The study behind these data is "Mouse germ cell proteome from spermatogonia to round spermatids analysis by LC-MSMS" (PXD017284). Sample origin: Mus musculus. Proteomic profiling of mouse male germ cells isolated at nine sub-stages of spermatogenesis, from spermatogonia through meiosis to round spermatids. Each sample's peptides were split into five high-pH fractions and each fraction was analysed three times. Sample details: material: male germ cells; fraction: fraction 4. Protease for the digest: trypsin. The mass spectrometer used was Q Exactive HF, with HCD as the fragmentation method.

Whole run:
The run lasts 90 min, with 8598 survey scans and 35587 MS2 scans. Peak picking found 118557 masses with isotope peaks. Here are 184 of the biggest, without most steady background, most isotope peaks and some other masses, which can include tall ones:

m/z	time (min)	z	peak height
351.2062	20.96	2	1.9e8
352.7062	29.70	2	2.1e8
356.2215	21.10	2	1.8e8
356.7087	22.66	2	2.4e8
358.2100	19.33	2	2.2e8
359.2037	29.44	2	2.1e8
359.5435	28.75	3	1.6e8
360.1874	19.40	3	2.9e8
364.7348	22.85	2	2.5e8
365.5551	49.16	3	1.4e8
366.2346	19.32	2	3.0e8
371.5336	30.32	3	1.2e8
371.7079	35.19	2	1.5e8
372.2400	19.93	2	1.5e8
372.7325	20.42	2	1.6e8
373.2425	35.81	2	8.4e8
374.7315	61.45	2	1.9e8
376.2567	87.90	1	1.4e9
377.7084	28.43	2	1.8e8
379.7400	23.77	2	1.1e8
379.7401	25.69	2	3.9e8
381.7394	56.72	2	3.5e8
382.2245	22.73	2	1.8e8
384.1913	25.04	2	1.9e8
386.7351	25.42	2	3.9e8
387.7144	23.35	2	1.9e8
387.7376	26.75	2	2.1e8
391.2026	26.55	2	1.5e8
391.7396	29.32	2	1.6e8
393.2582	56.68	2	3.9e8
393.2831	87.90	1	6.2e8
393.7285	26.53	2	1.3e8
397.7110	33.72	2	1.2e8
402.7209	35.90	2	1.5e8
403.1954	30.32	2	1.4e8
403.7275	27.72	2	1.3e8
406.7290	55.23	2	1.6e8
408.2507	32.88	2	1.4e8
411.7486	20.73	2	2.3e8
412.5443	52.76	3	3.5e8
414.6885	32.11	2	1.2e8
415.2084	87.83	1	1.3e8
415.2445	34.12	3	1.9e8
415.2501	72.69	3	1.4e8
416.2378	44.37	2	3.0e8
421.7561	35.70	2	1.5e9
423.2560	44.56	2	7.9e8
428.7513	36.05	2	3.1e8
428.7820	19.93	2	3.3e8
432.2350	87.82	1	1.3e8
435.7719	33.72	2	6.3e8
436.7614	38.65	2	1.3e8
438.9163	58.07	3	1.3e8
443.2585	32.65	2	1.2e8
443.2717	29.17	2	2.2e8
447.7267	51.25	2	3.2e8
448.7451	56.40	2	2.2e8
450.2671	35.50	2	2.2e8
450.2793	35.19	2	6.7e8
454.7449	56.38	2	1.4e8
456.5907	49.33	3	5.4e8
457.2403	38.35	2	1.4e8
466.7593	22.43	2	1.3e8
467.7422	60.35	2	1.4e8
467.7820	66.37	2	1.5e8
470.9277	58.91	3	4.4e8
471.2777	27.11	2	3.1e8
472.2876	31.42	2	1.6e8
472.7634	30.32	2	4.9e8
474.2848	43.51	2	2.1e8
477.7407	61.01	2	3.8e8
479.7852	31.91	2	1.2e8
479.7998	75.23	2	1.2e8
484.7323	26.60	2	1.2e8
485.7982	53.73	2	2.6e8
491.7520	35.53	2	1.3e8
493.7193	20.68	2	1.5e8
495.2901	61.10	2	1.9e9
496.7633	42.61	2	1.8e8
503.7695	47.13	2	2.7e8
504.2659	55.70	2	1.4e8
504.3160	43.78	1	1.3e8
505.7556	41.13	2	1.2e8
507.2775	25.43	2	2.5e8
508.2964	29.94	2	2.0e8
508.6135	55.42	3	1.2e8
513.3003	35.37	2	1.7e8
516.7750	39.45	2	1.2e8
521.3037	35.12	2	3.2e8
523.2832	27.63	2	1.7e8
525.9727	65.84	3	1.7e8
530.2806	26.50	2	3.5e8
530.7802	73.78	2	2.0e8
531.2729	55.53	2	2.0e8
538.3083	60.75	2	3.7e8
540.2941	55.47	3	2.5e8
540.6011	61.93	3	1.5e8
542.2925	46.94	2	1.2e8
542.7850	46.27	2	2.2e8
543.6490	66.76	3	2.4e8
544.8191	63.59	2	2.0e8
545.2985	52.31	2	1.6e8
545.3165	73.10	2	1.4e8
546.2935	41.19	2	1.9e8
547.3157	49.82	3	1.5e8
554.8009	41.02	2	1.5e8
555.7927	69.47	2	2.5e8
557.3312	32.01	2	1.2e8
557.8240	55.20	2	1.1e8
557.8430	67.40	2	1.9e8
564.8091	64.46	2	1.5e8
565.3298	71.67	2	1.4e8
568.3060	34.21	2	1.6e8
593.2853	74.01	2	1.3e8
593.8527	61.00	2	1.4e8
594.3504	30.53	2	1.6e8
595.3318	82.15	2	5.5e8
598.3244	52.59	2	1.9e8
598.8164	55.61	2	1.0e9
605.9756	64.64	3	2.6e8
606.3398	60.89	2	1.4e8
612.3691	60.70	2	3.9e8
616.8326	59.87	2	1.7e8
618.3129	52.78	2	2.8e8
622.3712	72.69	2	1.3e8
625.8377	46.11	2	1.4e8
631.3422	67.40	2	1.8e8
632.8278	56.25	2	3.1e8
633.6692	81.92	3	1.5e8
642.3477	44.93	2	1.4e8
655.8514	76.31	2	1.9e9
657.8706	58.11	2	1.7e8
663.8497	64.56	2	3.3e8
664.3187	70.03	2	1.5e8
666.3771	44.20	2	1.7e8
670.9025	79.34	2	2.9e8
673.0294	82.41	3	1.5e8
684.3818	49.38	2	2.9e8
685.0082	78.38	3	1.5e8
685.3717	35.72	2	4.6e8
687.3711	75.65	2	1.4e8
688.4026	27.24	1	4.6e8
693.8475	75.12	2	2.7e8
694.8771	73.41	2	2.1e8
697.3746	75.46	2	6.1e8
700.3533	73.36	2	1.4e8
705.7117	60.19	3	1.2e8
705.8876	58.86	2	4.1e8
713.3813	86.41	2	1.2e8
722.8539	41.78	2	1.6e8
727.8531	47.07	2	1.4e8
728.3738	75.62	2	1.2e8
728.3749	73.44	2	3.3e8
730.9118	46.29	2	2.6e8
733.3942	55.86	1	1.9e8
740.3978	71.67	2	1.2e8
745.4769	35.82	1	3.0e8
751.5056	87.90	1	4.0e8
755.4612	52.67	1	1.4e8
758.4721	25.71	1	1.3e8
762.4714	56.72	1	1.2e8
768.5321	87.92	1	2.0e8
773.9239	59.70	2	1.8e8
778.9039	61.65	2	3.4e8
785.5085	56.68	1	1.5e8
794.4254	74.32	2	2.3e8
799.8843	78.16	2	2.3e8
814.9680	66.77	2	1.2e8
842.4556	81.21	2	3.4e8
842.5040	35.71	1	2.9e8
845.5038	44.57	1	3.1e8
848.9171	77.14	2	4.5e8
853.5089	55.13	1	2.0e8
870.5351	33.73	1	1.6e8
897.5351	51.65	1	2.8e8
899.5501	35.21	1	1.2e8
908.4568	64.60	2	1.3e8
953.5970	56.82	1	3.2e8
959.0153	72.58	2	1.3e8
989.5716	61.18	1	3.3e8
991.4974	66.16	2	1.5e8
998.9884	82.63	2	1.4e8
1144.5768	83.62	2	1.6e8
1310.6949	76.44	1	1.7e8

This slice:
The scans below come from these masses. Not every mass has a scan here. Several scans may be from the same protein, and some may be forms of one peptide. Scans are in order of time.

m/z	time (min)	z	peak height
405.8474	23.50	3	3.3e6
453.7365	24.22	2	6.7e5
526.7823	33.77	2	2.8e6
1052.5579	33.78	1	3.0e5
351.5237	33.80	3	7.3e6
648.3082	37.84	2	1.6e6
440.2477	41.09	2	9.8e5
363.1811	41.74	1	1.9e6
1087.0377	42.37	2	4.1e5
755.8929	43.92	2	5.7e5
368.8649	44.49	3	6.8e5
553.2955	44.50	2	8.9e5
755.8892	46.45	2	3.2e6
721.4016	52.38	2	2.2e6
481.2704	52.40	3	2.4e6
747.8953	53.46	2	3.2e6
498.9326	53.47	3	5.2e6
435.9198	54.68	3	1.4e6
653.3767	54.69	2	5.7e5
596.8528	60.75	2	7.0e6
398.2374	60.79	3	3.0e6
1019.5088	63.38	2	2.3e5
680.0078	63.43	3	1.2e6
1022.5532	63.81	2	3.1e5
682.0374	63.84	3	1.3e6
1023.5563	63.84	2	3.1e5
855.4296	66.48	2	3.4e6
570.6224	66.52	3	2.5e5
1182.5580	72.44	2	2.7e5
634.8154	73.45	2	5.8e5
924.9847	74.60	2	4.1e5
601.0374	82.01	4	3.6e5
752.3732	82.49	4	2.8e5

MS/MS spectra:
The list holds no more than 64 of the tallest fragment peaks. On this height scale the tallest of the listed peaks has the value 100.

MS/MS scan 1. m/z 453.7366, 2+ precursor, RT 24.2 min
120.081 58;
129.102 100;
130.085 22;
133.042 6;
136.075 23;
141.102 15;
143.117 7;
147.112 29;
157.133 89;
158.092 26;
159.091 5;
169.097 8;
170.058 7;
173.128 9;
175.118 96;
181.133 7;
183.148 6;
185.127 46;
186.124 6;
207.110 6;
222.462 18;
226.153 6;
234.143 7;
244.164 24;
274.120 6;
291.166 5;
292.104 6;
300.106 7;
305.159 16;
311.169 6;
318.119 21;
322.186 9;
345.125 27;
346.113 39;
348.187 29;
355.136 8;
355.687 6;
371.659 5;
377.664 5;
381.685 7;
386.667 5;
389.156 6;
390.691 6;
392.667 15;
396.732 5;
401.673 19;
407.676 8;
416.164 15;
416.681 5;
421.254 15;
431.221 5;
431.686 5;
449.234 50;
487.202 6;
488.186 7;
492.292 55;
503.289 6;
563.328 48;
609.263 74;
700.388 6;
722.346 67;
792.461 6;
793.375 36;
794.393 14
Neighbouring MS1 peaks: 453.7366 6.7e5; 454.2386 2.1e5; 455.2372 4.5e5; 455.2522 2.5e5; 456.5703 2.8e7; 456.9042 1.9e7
Assignments: [(147.112, "y1"), (234.143, "y2"), (291.166, "y3"), (348.187, "y4"), (449.234, "y5"), (609.263, "y6"), (722.346, "y7"), (793.375, "y8"), (185.127, "b2"), (129.102, "y1-H2O"), (130.085, "y1-NH3"), (431.221, "y5-H2O"), (157.133, "a2"), (133.042, "Imm-C(cam)")]
Candidates:
1. LAIC(cam)TGGSK (99%)
From: WD repeat-containing protein WRAP73 (Wrap73, Q9JM98)

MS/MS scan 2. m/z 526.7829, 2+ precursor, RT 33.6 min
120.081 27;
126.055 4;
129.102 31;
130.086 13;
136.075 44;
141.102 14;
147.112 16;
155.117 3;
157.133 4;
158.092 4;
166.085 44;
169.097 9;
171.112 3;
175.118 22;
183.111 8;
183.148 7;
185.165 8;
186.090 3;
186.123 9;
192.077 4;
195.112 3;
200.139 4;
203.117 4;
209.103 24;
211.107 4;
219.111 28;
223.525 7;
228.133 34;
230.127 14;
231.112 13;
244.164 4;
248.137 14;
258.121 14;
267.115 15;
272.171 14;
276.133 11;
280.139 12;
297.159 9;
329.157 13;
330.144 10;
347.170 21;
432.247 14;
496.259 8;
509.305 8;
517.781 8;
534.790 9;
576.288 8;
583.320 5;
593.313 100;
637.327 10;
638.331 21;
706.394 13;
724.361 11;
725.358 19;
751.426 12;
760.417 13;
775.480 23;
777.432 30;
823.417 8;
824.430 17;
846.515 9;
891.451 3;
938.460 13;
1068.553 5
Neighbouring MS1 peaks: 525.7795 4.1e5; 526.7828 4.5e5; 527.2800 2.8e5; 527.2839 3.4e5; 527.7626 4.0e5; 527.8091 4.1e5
Assignments: [(175.118, "y1"), (272.171, "y2"), (496.259, "y4"), (593.313, "y5"), (297.159, "y5^2"), (706.394, "y6"), (777.432, "y7"), (276.133, "b2"), (347.170, "b3"), (158.092, "y1-NH3"), (576.288, "y5-NH3"), (258.121, "b2-H2O"), (329.157, "b3-H2O"), (330.144, "b3-NH3"), (248.137, "a2"), (517.781, "precursor-H2O^2"), (120.081, "Imm-F")]
Candidates:
1. QFAIPSHPR (99%)
From: Kinesin-like protein KIF2C (Kif2c, Q922S8)

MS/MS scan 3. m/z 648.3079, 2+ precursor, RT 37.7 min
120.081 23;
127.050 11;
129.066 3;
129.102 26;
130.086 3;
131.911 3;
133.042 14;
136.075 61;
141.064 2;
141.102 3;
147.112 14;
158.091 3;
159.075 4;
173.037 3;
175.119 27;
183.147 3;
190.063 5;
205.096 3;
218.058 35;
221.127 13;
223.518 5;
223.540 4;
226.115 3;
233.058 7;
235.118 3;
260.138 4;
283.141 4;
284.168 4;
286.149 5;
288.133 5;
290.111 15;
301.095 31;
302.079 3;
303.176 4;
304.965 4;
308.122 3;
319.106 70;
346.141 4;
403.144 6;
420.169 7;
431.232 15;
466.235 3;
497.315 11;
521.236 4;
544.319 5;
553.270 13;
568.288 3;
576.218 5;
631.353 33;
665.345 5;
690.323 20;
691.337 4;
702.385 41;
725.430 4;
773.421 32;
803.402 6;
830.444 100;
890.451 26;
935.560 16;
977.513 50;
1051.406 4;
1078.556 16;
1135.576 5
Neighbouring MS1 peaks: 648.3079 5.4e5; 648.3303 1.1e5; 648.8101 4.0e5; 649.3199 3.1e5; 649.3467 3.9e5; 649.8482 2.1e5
Assignments: [(175.119, "y1"), (303.176, "y2"), (431.232, "y3"), (544.319, "y4"), (631.353, "y5"), (702.385, "y6"), (773.421, "y7"), (830.444, "y8"), (977.513, "y9"), (1078.556, "y10"), (1135.576, "y11"), (568.288, "y11^2"), (218.058, "b2"), (319.106, "b3"), (158.091, "y1-NH3"), (286.149, "y2-NH3"), (301.095, "b3-H2O"), (576.218, "b6-H2O"), (133.042, "a1"), (190.063, "a2"), (129.066, "int GA"), (141.064, "int GT-H2O"), (159.075, "int GT"), (205.096, "int FG"), (120.081, "Imm-F")]
Candidates:
1. C(cam)GTFGAASLQQR (99%)
From: Dynein axonemal assembly factor 10 (Dnaaf10, Q8BGF3)
Probably co-isolated: GSYVSIHSSGFR/2 at m/z 648.82, with b3 308.122, y4 466.235, y5 553.270, y6 690.323

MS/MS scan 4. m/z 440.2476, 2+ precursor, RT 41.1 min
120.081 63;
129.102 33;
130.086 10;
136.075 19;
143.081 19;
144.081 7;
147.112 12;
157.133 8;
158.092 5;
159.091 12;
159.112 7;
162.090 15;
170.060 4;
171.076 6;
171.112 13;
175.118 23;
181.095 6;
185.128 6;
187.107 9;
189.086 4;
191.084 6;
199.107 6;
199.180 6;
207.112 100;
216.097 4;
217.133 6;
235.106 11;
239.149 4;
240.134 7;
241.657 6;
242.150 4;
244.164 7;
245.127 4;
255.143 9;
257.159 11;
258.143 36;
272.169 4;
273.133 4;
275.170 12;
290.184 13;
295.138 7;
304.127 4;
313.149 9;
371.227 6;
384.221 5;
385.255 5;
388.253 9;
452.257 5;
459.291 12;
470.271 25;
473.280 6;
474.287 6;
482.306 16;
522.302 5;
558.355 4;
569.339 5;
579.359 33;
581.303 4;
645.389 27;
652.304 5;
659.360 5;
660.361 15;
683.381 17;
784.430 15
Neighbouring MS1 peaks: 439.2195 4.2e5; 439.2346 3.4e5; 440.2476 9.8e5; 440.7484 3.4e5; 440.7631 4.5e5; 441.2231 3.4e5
Assignments: [(147.112, "y1"), (275.170, "y2"), (388.253, "y3"), (459.291, "y4"), (558.355, "y5"), (645.389, "y6"), (235.106, "b2"), (129.102, "y1-H2O"), (130.086, "y1-NH3"), (257.159, "y2-H2O"), (258.143, "y2-NH3"), (371.227, "y3-NH3"), (304.127, "b3-H2O"), (207.112, "a2"), (120.081, "Imm-F")]
Candidates:
1. SFSVALQK (99%)
From: Exocyst complex component 6 (Exoc6, Q8R313)

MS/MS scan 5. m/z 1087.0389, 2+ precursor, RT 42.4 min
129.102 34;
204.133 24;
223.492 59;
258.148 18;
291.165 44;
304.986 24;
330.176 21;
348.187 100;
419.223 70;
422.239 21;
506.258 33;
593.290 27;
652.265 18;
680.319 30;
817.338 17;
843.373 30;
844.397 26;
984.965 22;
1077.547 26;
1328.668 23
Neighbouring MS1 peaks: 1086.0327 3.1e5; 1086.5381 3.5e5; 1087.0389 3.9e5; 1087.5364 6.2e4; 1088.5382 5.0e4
Assignments: [(204.133, "y2"), (291.165, "y3"), (348.187, "y4"), (419.223, "y5"), (506.258, "y6"), (593.290, "y7"), (680.319, "y8"), (843.373, "y9"), (258.148, "b2"), (129.102, "y1-H2O"), (330.176, "y4-H2O"), (1077.547, "precursor-NH3^2")]
Candidates:
1. KEDLFGRPSQGLYSSSAGSGK as its M+2 isotope (90%)
From: E3 ubiquitin-protein ligase UBR5 (Ubr5, Q80TP3)

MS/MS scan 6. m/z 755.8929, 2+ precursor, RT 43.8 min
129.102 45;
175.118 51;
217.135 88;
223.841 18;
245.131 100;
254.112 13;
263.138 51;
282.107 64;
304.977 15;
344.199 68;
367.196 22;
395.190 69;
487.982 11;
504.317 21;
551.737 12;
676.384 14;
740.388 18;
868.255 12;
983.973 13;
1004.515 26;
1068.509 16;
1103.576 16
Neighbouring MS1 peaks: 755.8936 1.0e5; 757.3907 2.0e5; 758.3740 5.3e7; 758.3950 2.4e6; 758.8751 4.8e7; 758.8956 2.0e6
Assignments: [(175.118, "y1"), (740.388, "y6"), (245.131, "b2"), (344.199, "b3"), (676.384, "y6-CH4SO"), (217.135, "a2")]
Candidates:
1. MLVVAEQPLHAM(ox)R (90%)
From: E3 ubiquitin-protein ligase UBR5 (Ubr5, Q80TP3)

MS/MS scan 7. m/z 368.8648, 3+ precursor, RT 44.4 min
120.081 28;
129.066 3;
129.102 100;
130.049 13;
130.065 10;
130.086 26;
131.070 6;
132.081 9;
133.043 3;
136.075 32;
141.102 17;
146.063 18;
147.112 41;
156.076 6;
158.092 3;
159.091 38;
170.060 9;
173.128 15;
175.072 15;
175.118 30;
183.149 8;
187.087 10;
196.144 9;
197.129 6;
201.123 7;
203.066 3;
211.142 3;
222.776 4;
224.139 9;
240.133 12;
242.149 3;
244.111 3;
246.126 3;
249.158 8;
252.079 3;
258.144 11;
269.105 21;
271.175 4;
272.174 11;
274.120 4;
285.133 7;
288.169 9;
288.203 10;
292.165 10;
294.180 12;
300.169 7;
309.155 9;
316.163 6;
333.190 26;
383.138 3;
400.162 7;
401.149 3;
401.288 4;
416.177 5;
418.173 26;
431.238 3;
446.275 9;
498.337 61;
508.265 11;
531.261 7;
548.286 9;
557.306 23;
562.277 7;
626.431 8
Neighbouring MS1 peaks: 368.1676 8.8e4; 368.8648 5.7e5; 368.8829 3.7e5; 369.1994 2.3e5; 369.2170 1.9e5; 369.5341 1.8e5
Assignments: [(147.112, "y1"), (333.190, "y2"), (446.275, "y3"), (258.144, "b2"), (418.173, "b3"), (531.261, "b4"), (129.102, "y1-H2O"), (130.086, "y1-NH3"), (316.163, "y2-NH3"), (557.306, "y4-NH3"), (240.133, "b2-H2O"), (400.162, "b3-H2O"), (401.149, "b3-NH3"), (133.043, "Imm-C(cam)"), (159.091, "Imm-W")]
Candidates:
1. KEC(cam)LQLWK (99%)
From: Cap-specific mRNA (nucleoside-2'-O-)-methyltransferase 1 (Cmtr1, Q9DBC3)

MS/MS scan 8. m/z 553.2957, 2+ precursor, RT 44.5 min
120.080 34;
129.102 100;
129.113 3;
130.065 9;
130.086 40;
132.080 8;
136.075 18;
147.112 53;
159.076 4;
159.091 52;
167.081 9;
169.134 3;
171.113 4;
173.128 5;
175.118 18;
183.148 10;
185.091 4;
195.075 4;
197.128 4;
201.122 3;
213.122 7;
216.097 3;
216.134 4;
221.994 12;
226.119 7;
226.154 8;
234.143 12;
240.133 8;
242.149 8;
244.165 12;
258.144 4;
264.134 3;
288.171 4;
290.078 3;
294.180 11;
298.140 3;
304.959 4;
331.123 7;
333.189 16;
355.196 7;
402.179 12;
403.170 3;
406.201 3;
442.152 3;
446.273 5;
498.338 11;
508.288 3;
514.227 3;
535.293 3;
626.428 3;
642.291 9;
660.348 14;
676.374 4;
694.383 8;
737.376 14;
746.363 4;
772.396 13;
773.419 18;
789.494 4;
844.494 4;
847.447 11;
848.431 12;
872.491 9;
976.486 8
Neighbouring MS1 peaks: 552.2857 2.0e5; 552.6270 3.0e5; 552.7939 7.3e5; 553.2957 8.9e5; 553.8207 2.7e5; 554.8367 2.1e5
Assignments: [(147.112, "y1"), (333.189, "y2"), (446.273, "y3"), (847.447, "y6"), (976.486, "y7"), (258.144, "b2"), (772.396, "b6"), (129.102, "y1-H2O"), (130.086, "y1-NH3"), (240.133, "b2-H2O"), (514.227, "b4-NH3"), (642.291, "b5-NH3"), (402.179, "int C(cam)LQ"), (159.091, "Imm-W")]
Candidates:
1. KEC(cam)LQLWK as its M+1 isotope (98%)
From: Cap-specific mRNA (nucleoside-2'-O-)-methyltransferase 1 (Cmtr1, Q9DBC3)

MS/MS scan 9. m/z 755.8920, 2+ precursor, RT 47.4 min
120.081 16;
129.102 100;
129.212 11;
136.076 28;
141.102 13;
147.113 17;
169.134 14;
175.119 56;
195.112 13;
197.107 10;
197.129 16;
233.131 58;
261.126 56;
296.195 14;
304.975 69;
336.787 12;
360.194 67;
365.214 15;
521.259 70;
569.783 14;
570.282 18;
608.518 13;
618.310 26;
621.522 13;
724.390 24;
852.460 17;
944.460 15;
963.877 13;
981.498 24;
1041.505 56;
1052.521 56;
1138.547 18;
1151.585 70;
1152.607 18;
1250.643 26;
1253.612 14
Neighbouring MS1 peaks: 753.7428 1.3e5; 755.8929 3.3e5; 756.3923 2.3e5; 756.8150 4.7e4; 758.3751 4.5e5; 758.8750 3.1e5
Assignments: [(175.119, "y1"), (724.390, "y6"), (852.460, "y7"), (981.498, "y8"), (1052.521, "y9"), (1151.585, "y10"), (1250.643, "y11"), (261.126, "b2"), (360.194, "b3"), (197.129, "b2-CH4SO"), (296.195, "b3-CH4SO"), (233.131, "a2")]
Candidates:
1. M(ox)LVVAEQPLHAMR (99%)
From: E3 ubiquitin-protein ligase UBR5 (Ubr5, Q80TP3)

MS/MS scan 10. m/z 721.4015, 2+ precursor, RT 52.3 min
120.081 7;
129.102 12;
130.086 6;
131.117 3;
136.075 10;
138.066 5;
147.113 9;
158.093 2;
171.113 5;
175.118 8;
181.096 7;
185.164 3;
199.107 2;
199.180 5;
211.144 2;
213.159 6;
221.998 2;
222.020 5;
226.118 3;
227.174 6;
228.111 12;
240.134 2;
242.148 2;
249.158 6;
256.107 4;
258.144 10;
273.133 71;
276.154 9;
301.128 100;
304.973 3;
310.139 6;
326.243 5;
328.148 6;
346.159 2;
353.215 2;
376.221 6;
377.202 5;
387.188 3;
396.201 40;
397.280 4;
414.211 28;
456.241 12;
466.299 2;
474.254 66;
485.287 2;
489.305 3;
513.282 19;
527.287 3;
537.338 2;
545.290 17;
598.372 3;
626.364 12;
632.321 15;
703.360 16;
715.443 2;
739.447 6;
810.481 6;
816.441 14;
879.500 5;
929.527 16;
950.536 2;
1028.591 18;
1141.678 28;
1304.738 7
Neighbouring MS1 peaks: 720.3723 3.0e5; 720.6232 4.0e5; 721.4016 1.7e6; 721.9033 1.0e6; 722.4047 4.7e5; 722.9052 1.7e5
Assignments: [(147.113, "y1"), (276.154, "y2"), (377.202, "y3"), (474.254, "y4"), (545.290, "y5"), (632.321, "y6"), (703.360, "y7"), (816.441, "y8"), (929.527, "y9"), (1028.591, "y10"), (1141.678, "y11"), (1304.738, "y12"), (301.128, "b2"), (414.211, "b3"), (513.282, "b4"), (626.364, "b5"), (739.447, "b6"), (810.481, "b7"), (129.102, "y1-H2O"), (130.086, "y1-NH3"), (258.144, "y2-H2O"), (456.241, "y4-H2O"), (396.201, "b3-H2O"), (879.500, "b8-H2O"), (950.536, "b9-H2O"), (273.133, "a2"), (485.287, "a4"), (598.372, "a5"), (171.113, "int PT-CO"), (181.096, "int PT-H2O"), (185.164, "int IV-CO"), (199.107, "int PT"), (199.180, "int LL-CO"), (213.159, "int IV"), (227.174, "int LL"), (310.139, "int PTE-H2O"), (326.243, "int IVL"), (328.148, "int PTE"), (376.221, "int YIV"), (397.280, "int VLLA"), (489.305, "int YIVL"), (136.075, "Imm-Y")]
Candidates:
1. HYIVLLASAPTEK (99%)
From: Poly(A) polymerase alpha (Papola, Q61183) (or a close relative)

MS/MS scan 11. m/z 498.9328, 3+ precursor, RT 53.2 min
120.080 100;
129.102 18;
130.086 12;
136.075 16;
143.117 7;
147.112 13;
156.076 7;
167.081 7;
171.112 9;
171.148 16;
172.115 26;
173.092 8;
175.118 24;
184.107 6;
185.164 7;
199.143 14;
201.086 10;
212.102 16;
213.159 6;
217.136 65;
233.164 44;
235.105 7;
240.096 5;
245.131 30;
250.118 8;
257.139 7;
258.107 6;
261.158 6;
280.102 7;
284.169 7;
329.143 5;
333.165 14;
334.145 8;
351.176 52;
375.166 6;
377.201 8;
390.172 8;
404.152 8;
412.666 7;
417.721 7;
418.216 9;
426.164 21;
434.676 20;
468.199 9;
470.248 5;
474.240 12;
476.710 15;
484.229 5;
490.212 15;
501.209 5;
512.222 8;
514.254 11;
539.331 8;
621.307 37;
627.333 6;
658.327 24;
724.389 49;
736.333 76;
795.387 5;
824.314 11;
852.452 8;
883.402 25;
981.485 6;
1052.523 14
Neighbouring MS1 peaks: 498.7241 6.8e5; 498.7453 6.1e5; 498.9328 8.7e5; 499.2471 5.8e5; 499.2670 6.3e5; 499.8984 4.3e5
Compared with scan 9, this peptide measures about 15.99 Da lighter. Shared peaks include that scan's y1, y6, y7, y8 and y9. Shifted by that mass: scan 9's b2 to 245.131.
Assignments: [(175.118, "y1"), (377.201, "y3"), (514.254, "y4"), (627.333, "y5"), (724.389, "y6"), (852.452, "y7"), (981.485, "y8"), (1052.523, "y9"), (245.131, "b2"), (418.216, "y7-NH3^2"), (217.136, "a2"), (329.143, "int AEQ")]
Candidates:
1. MLVVAEQPLHAMR (99%)
From: E3 ubiquitin-protein ligase UBR5 (Ubr5, Q80TP3)

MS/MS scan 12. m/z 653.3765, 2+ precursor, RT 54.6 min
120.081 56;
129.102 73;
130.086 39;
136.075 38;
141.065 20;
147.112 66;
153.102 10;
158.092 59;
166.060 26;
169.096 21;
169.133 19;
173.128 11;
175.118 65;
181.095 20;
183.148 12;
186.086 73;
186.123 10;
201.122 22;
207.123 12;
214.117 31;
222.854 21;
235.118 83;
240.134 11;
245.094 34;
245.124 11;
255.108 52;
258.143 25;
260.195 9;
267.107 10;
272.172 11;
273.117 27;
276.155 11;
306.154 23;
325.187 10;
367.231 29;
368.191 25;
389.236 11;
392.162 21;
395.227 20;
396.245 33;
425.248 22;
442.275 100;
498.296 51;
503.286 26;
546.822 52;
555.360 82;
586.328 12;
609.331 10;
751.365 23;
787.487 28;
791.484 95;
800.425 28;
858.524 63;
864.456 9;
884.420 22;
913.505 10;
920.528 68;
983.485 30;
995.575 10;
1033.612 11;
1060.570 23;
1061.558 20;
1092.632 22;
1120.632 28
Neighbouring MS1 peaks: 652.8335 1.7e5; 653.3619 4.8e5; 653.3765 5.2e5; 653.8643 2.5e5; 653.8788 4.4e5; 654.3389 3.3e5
Assignments: [(147.112, "y1"), (276.155, "y2"), (389.236, "y3"), (787.487, "y7"), (858.524, "y8"), (995.575, "y9"), (498.296, "y9^2"), (1092.632, "y10"), (546.822, "y10^2"), (214.117, "b2"), (129.102, "y1-H2O"), (130.086, "y1-NH3"), (258.143, "y2-H2O"), (186.123, "a2"), (306.154, "int PHA")]
Candidates:
1. VNPHAALTLLEK (99%)
From: Exocyst complex component 6 (Exoc6, Q8R313)

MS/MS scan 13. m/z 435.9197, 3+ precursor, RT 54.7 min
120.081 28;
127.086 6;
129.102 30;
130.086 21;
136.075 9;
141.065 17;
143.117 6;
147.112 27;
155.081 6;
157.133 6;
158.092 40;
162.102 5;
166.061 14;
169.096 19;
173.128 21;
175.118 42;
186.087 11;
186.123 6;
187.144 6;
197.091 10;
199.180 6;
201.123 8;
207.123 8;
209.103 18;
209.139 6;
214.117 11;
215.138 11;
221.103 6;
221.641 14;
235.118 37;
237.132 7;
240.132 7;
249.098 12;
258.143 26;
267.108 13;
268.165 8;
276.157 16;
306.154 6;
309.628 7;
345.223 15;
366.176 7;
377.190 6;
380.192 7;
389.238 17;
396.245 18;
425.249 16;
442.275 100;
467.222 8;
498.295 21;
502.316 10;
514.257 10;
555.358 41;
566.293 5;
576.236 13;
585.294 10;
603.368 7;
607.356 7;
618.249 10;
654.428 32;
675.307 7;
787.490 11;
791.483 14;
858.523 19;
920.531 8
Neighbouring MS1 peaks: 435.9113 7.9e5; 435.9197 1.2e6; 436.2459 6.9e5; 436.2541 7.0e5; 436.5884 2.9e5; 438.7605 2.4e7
The same neutral mass as scan 12, in a different charge state and at about the same time. Recurring here: that scan's b2, y1, y2, y3, y7, y8 and y9^2.
Assignments: [(147.112, "y1"), (276.157, "y2"), (389.238, "y3"), (502.316, "y4"), (603.368, "y5"), (787.490, "y7"), (858.523, "y8"), (498.295, "y9^2"), (214.117, "b2"), (129.102, "y1-H2O"), (130.086, "y1-NH3"), (258.143, "y2-H2O"), (197.091, "b2-NH3"), (186.123, "a2"), (306.154, "int PHA"), (377.190, "int PHAA")]
Candidates:
1. VNPHAALTLLEK (99%)
From: Exocyst complex component 6 (Exoc6, Q8R313)

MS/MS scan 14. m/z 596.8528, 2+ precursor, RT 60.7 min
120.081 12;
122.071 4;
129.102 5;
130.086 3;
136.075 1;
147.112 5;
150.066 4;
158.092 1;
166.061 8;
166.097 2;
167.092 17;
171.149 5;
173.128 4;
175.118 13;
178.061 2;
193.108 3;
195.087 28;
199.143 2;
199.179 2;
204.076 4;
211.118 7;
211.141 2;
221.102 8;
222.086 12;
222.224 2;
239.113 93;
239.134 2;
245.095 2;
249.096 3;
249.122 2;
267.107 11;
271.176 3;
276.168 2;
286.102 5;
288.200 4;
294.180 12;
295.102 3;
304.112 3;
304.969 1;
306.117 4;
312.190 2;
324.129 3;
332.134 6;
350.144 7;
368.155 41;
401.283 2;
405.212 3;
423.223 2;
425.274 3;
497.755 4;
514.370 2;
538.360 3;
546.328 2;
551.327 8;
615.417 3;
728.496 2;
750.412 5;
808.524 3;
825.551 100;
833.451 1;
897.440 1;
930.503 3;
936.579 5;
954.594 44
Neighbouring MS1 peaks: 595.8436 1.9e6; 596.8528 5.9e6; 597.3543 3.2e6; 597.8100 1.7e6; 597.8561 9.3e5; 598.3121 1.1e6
Assignments: [(175.118, "y1"), (288.200, "y2"), (401.283, "y3"), (514.370, "y4"), (615.417, "y5"), (728.496, "y6"), (825.551, "y7"), (954.594, "y8"), (546.328, "y9^2"), (239.113, "b2"), (368.155, "b3"), (158.092, "y1-NH3"), (271.176, "y2-NH3"), (808.524, "y7-NH3"), (936.579, "y8-H2O"), (221.102, "b2-H2O"), (350.144, "b3-H2O"), (211.118, "a2"), (211.141, "int PL"), (249.096, "int HE-H2O"), (267.107, "int HE"), (294.180, "int PLT-H2O"), (312.190, "int PLT"), (425.274, "int PLTL"), (538.360, "int PLTLL")]
Candidates:
1. THEPLTLLLR (99%)
From: CST complex subunit CTC1 (Ctc1, Q5SUQ9)

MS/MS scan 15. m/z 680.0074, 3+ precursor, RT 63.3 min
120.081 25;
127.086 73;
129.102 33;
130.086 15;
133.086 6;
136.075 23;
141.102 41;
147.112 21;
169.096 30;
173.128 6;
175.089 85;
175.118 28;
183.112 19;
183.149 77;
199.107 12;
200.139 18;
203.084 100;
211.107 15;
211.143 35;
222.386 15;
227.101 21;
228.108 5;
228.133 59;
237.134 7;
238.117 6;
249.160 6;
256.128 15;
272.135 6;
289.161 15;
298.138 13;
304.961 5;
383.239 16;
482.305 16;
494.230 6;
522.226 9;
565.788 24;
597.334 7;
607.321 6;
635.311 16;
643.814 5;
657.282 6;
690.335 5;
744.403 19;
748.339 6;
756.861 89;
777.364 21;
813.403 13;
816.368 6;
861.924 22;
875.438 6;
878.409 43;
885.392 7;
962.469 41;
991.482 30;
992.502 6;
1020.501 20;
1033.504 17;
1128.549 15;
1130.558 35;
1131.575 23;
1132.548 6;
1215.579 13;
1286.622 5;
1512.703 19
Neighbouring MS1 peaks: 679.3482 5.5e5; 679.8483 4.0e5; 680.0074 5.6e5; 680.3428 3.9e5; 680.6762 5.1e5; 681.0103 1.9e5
Assignments: [(175.118, "y1"), (289.161, "y2"), (690.335, "y5"), (777.364, "y6"), (878.409, "y7"), (991.482, "y8"), (1128.549, "y9"), (1215.579, "y10"), (1286.622, "y11"), (643.814, "y11^2"), (1512.703, "y13"), (756.861, "y13^2"), (813.403, "y14^2"), (861.924, "y15^2"), (203.084, "b2"), (875.438, "b16^2"), (272.135, "y2-NH3"), (635.311, "y11-NH3^2"), (748.339, "y13-NH3^2"), (175.089, "a2"), (298.138, "int PEA"), (522.226, "int PEASH")]
Candidates:
1. AMLPLPEASHLTSC(cam)QLNR (99%)
From: CST complex subunit CTC1 (Ctc1, Q5SUQ9)

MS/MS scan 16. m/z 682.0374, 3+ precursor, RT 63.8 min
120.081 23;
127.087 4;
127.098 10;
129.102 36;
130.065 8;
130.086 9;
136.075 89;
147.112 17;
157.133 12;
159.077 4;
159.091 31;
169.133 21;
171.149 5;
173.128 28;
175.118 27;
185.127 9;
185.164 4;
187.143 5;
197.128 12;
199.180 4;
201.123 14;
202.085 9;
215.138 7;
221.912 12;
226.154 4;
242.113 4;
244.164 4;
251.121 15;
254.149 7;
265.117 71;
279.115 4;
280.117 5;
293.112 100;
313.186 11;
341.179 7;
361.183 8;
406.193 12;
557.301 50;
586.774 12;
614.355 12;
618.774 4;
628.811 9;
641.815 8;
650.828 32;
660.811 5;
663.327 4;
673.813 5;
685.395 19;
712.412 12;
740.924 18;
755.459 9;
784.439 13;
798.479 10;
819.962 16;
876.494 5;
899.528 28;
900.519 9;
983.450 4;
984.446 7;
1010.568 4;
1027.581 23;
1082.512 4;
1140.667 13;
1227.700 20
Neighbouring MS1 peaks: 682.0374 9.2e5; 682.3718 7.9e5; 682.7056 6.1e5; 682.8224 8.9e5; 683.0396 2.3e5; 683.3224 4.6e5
Assignments: [(175.118, "y1"), (361.183, "y3"), (557.301, "y5"), (685.395, "y6"), (798.479, "y7"), (899.528, "y8"), (1027.581, "y9"), (1140.667, "y10"), (1227.700, "y11"), (614.355, "y11^2"), (712.412, "y13^2"), (740.924, "y14^2"), (784.439, "y15^2"), (819.962, "y16^2"), (876.494, "y17^2"), (293.112, "b2"), (406.193, "b3"), (1010.568, "y9-NH3"), (265.117, "a2"), (157.133, "int IA-CO"), (159.077, "int AS"), (169.133, "int PV-CO"), (173.128, "int SL-CO"), (185.127, "int IA"), (187.143, "int TL-CO"), (197.128, "int PV"), (201.123, "int SL"), (215.138, "int TL"), (226.154, "int KP"), (242.113, "int SGP"), (254.149, "int GPV"), (341.179, "int SGPV"), (136.075, "Imm-Y")]
Candidates:
1. YEIASGPVSLQTLKPVADR (99%)
From: WD repeat-containing protein WRAP73 (Wrap73, Q9JM98)

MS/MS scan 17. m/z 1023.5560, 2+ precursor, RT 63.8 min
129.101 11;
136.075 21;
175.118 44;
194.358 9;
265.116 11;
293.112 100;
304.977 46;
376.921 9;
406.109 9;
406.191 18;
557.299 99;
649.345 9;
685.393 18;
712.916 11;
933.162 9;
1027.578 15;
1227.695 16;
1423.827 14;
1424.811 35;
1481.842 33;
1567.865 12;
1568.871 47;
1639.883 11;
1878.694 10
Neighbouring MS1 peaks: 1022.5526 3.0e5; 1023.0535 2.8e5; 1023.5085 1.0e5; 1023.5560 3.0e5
Assignments: [(175.118, "y1"), (557.299, "y5"), (685.393, "y6"), (1027.578, "y9"), (1227.695, "y11"), (1423.827, "y13"), (1567.865, "y15"), (293.112, "b2"), (406.191, "b3"), (265.116, "a2"), (136.075, "Imm-Y"), (1568.871, "y15 iso1")]
Candidates:
1. YEIASGPVSLQTLKPVADR as its M+2 isotope (99%)
From: WD repeat-containing protein WRAP73 (Wrap73, Q9JM98)

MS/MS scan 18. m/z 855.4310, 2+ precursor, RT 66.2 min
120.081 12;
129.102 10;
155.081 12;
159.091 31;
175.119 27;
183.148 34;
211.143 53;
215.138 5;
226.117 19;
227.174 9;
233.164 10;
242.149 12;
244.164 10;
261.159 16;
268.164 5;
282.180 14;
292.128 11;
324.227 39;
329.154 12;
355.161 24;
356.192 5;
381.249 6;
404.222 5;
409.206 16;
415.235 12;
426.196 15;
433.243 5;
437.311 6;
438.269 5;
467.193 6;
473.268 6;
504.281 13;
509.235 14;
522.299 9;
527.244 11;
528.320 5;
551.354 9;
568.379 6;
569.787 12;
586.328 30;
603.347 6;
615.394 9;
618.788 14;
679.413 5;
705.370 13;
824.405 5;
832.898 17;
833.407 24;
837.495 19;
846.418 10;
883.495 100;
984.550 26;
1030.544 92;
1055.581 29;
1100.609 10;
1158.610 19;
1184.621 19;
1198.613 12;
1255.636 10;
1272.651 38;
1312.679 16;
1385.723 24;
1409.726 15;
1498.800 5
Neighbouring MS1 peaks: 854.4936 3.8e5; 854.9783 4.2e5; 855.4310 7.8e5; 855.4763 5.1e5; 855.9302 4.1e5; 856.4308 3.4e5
Assignments: [(175.119, "y1"), (586.328, "y6"), (883.495, "y9"), (984.550, "y10"), (1055.581, "y11"), (1184.621, "y12"), (1312.679, "y14"), (1409.726, "y15"), (705.370, "y15^2"), (433.243, "y9-H2O^2"), (846.418, "precursor-H2O^2"), (226.117, "int PGA"), (268.164, "int PLG"), (355.161, "int PGAE"), (381.249, "int LPLG"), (426.196, "int PGAEA"), (527.244, "int PGAEAT"), (159.091, "Imm-W")]
Candidates:
1. GGWPGAEATPSLPLGGSR (90%)
From: Transcription factor BTF3 (Btf3, Q64152)
Probably co-isolated: LPILNQPTSEIVASAR/2 at m/z 854.98, with b2 211.143, b3 324.227, y4 404.222, b4 437.311, b5 551.354, b6 679.413, y10 1030.544, y11 1158.610, y12 1272.651, y13 1385.723

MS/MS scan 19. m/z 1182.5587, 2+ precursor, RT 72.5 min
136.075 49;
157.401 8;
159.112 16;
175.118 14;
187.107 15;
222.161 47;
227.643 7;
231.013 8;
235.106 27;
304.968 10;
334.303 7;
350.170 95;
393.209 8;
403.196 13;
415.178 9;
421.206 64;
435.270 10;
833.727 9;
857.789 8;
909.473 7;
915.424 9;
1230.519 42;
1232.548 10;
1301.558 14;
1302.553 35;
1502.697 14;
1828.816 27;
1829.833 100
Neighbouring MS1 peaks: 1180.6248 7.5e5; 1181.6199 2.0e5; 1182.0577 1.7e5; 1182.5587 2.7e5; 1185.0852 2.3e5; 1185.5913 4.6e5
Assignments: [(175.118, "y1"), (1230.519, "y9"), (1301.558, "y10"), (1828.816, "y15"), (187.107, "b2"), (350.170, "b3"), (421.206, "b4"), (403.196, "b4-H2O"), (159.112, "a2"), (393.209, "a4"), (235.106, "int YA"), (415.178, "int PTES"), (136.075, "Imm-Y"), (1302.553, "y10 iso1"), (1829.833, "y15 iso1")]
Candidates:
1. SVYALPTESIAPFHTC(cam)YYSR as its M+2 isotope (90%)
From: Cap-specific mRNA (nucleoside-2'-O-)-methyltransferase 1 (Cmtr1, Q9DBC3)

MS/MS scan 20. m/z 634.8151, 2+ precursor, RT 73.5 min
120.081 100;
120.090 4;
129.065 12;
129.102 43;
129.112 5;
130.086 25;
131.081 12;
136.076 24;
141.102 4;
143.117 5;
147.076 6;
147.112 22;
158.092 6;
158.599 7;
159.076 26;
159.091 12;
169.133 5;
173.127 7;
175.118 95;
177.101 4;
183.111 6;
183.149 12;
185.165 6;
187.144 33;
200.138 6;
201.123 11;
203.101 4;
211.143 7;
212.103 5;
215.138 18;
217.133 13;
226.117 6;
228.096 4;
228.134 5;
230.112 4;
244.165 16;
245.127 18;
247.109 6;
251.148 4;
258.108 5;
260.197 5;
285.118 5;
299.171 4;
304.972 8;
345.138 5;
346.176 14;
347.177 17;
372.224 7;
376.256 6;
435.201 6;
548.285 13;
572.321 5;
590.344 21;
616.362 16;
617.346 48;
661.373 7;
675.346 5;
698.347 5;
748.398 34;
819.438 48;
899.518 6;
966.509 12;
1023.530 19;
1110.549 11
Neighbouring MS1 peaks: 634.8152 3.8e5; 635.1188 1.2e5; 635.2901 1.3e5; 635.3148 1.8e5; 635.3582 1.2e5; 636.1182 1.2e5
Assignments: [(175.118, "y1"), (435.201, "y3"), (548.285, "y4"), (661.373, "y5"), (748.398, "y6"), (819.438, "y7"), (966.509, "y8"), (1023.530, "y9"), (1110.549, "y10"), (159.076, "b2"), (158.092, "y1-NH3"), (228.096, "b3-H2O"), (285.118, "b4-H2O"), (131.081, "a2"), (173.127, "int SL-CO"), (183.111, "int SL-H2O"), (201.123, "int SL"), (120.081, "Imm-F"), (129.112, "Imm-R")]
Candidates:
1. TGSGFASLLMER (99%)
From: Tubulin alpha-3 chain (Tuba3a, P05214)

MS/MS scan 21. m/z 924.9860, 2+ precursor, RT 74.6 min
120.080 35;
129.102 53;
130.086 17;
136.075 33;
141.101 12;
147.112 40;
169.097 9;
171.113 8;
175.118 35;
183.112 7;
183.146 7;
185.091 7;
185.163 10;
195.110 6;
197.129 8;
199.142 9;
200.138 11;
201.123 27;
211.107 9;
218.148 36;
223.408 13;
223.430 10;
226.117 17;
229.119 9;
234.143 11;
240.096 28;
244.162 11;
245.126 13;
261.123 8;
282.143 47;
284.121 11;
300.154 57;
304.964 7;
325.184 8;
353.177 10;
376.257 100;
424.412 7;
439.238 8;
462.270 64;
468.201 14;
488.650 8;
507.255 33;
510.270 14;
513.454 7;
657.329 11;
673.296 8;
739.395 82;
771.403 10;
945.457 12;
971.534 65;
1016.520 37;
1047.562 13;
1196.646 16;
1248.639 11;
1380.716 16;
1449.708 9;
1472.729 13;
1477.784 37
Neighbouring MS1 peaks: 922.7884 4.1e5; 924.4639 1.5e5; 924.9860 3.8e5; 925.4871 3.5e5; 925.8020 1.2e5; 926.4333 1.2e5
Assignments: [(147.112, "y1"), (218.148, "y2"), (462.270, "y4"), (971.534, "y9"), (1196.646, "y11"), (1380.716, "y13"), (1477.784, "y14"), (739.395, "y14^2"), (300.154, "b3"), (129.102, "y1-H2O"), (130.086, "y1-NH3"), (200.138, "y2-H2O"), (201.123, "y2-NH3"), (282.143, "b3-H2O"), (353.177, "b4-H2O"), (141.101, "int AP-CO"), (169.097, "int AP"), (185.091, "int PS"), (195.110, "int PP"), (226.117, "int PQ"), (229.119, "int DL"), (245.126, "int PF"), (439.238, "int PPML"), (507.255, "int PPSPQ"), (510.270, "int PPMLA"), (120.080, "Imm-F")]
Candidates:
1. ADLAPPSPQPPMLAPFAK as its M+1 isotope (90%)
From: Transcription initiation factor TFIID subunit 3 (Taf3, Q5HZG4)

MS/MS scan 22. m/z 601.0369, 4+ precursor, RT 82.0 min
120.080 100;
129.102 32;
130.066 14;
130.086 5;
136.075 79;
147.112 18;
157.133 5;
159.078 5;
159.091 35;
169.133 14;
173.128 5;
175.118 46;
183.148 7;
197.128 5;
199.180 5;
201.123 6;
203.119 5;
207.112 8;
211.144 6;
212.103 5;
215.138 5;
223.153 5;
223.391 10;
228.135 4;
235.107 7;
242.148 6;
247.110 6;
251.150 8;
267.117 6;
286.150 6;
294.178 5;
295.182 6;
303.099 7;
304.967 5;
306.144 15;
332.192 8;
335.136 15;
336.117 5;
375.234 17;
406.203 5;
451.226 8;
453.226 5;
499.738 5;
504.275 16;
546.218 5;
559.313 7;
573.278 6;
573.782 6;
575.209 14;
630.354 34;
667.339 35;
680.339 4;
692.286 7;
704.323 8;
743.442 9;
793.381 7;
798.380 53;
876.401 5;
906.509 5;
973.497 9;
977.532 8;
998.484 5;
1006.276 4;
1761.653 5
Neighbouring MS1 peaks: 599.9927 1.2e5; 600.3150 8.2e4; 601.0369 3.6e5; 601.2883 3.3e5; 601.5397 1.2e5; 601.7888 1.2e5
Assignments: [(175.118, "y1"), (375.234, "y3"), (504.275, "y4"), (667.339, "y5"), (798.380, "y6"), (998.484, "b8"), (499.738, "b8^2"), (573.278, "b9^2"), (704.323, "b11^2"), (211.144, "b2-NH3"), (793.381, "b13-H2O^2"), (169.133, "int PV-CO"), (173.128, "int SL-CO"), (197.128, "int PV"), (201.123, "int SL"), (120.080, "Imm-F"), (136.075, "Imm-Y"), (159.091, "Imm-W"), (573.782, "b9^2 iso1")]
Candidates:
1. KVNWHDFAFFDPVMYESLR (90%)
From: E3 ubiquitin-protein ligase UBR5 (Ubr5, Q80TP3)

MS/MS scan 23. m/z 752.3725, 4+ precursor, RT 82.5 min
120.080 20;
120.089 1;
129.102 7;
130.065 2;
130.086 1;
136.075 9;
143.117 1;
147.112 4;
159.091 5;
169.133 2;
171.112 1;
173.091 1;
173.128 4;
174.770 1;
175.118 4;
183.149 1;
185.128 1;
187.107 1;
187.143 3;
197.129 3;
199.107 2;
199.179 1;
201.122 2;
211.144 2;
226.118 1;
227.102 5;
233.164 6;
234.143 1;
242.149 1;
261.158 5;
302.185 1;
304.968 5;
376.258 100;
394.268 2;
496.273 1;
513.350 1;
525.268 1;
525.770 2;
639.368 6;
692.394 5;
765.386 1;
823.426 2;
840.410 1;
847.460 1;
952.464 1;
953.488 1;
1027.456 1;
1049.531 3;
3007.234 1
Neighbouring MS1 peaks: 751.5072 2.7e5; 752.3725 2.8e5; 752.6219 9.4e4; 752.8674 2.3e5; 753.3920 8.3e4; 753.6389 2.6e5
Assignments: [(147.112, "y1"), (496.273, "y4"), (692.394, "y6"), (823.426, "y7"), (952.464, "y8"), (1049.531, "y9"), (525.268, "y9^2"), (953.488, "y26^3"), (261.158, "b2"), (765.386, "b14^2"), (129.102, "y1-H2O"), (130.086, "y1-NH3"), (233.164, "a2"), (120.080, "Imm-F"), (136.075, "Imm-Y"), (159.091, "Imm-W"), (525.770, "y9^2 iso1")]
Candidates:
1. FLATGDFGGNLHIWNLEAPEMPVYSVK as its M+1 isotope (85%)
From: Dynein axonemal assembly factor 10 (Dnaaf10, Q8BGF3)

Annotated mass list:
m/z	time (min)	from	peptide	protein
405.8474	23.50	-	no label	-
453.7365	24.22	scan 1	LAIC(cam)TGGSK	Wrap73
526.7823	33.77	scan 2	QFAIPSHPR	Kif2c
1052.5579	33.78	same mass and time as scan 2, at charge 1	QFAIPSHPR	Kif2c
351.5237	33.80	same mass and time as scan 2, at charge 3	QFAIPSHPR	Kif2c
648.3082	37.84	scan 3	C(cam)GTFGAASLQQR	Dnaaf10
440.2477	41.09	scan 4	SFSVALQK	Exoc6
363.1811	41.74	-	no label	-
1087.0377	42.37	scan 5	KEDLFGRPSQGLYSSSAGSGK as its M+2 isotope	Ubr5
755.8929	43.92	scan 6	MLVVAEQPLHAM(ox)R	Ubr5
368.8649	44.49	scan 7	KEC(cam)LQLWK	Cmtr1
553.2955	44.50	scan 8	KEC(cam)LQLWK as its M+1 isotope	Cmtr1
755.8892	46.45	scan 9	M(ox)LVVAEQPLHAMR	Ubr5
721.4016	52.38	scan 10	HYIVLLASAPTEK	Papola (or a close relative)
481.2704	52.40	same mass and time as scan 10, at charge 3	HYIVLLASAPTEK	Papola (or a close relative)
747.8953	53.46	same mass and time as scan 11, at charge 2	MLVVAEQPLHAMR	Ubr5
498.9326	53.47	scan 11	MLVVAEQPLHAMR	Ubr5
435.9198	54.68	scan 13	VNPHAALTLLEK	Exoc6
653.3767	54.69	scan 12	VNPHAALTLLEK	Exoc6
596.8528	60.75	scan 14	THEPLTLLLR	Ctc1
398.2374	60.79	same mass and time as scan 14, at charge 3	THEPLTLLLR	Ctc1
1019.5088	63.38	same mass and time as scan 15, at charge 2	AMLPLPEASHLTSC(cam)QLNR	Ctc1
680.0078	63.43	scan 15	AMLPLPEASHLTSC(cam)QLNR	Ctc1
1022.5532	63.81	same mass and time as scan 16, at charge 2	YEIASGPVSLQTLKPVADR	Wrap73
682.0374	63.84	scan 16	YEIASGPVSLQTLKPVADR	Wrap73
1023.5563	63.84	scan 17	YEIASGPVSLQTLKPVADR as its M+2 isotope	Wrap73
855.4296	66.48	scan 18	GGWPGAEATPSLPLGGSR	Btf3
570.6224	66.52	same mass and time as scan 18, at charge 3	GGWPGAEATPSLPLGGSR	Btf3
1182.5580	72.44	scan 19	SVYALPTESIAPFHTC(cam)YYSR as its M+2 isotope	Cmtr1
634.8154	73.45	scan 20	TGSGFASLLMER	Tuba3a
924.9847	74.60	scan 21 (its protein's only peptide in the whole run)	ADLAPPSPQPPMLAPFAK as its M+1 isotope	Taf3 (rests on one peptide)
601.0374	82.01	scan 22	KVNWHDFAFFDPVMYESLR	Ubr5
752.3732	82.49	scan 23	FLATGDFGGNLHIWNLEAPEMPVYSVK as its M+1 isotope	Dnaaf10

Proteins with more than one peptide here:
- Scans 1, 16 and 17: 2 peptides of WD repeat-containing protein WRAP73 (Wrap73, Q9JM98). These scans cover residues 308-326 and 388-396 of its 462 residues.
- Scans 3 and 23: 2 peptides of Dynein axonemal assembly factor 10 (Dnaaf10, Q8BGF3). These scans cover residues 70-108 of its 357 residues.
- Scans 4, 12 and 13: 2 peptides of Exocyst complex component 6 (Exoc6, Q8R313). These scans cover residues 225-232 and 748-759 of its 802 residues.
- Scans 5, 6, 9, 11 and 22: 3 peptides of E3 ubiquitin-protein ligase UBR5 (Ubr5, Q80TP3). These scans cover residues 2057-2077, 2555-2573 and 2636-2648 of its 2792 residues.
- Scans 7, 8 and 19: 2 peptides of Cap-specific mRNA (nucleoside-2'-O-)-methyltransferase 1 (Cmtr1, Q9DBC3). These scans cover residues 532-539 and 778-797 of its 837 residues.
- Scans 14 and 15: 2 peptides of CST complex subunit CTC1 (Ctc1, Q5SUQ9). These scans cover residues 569-586 and 1129-1138 of its 1212 residues.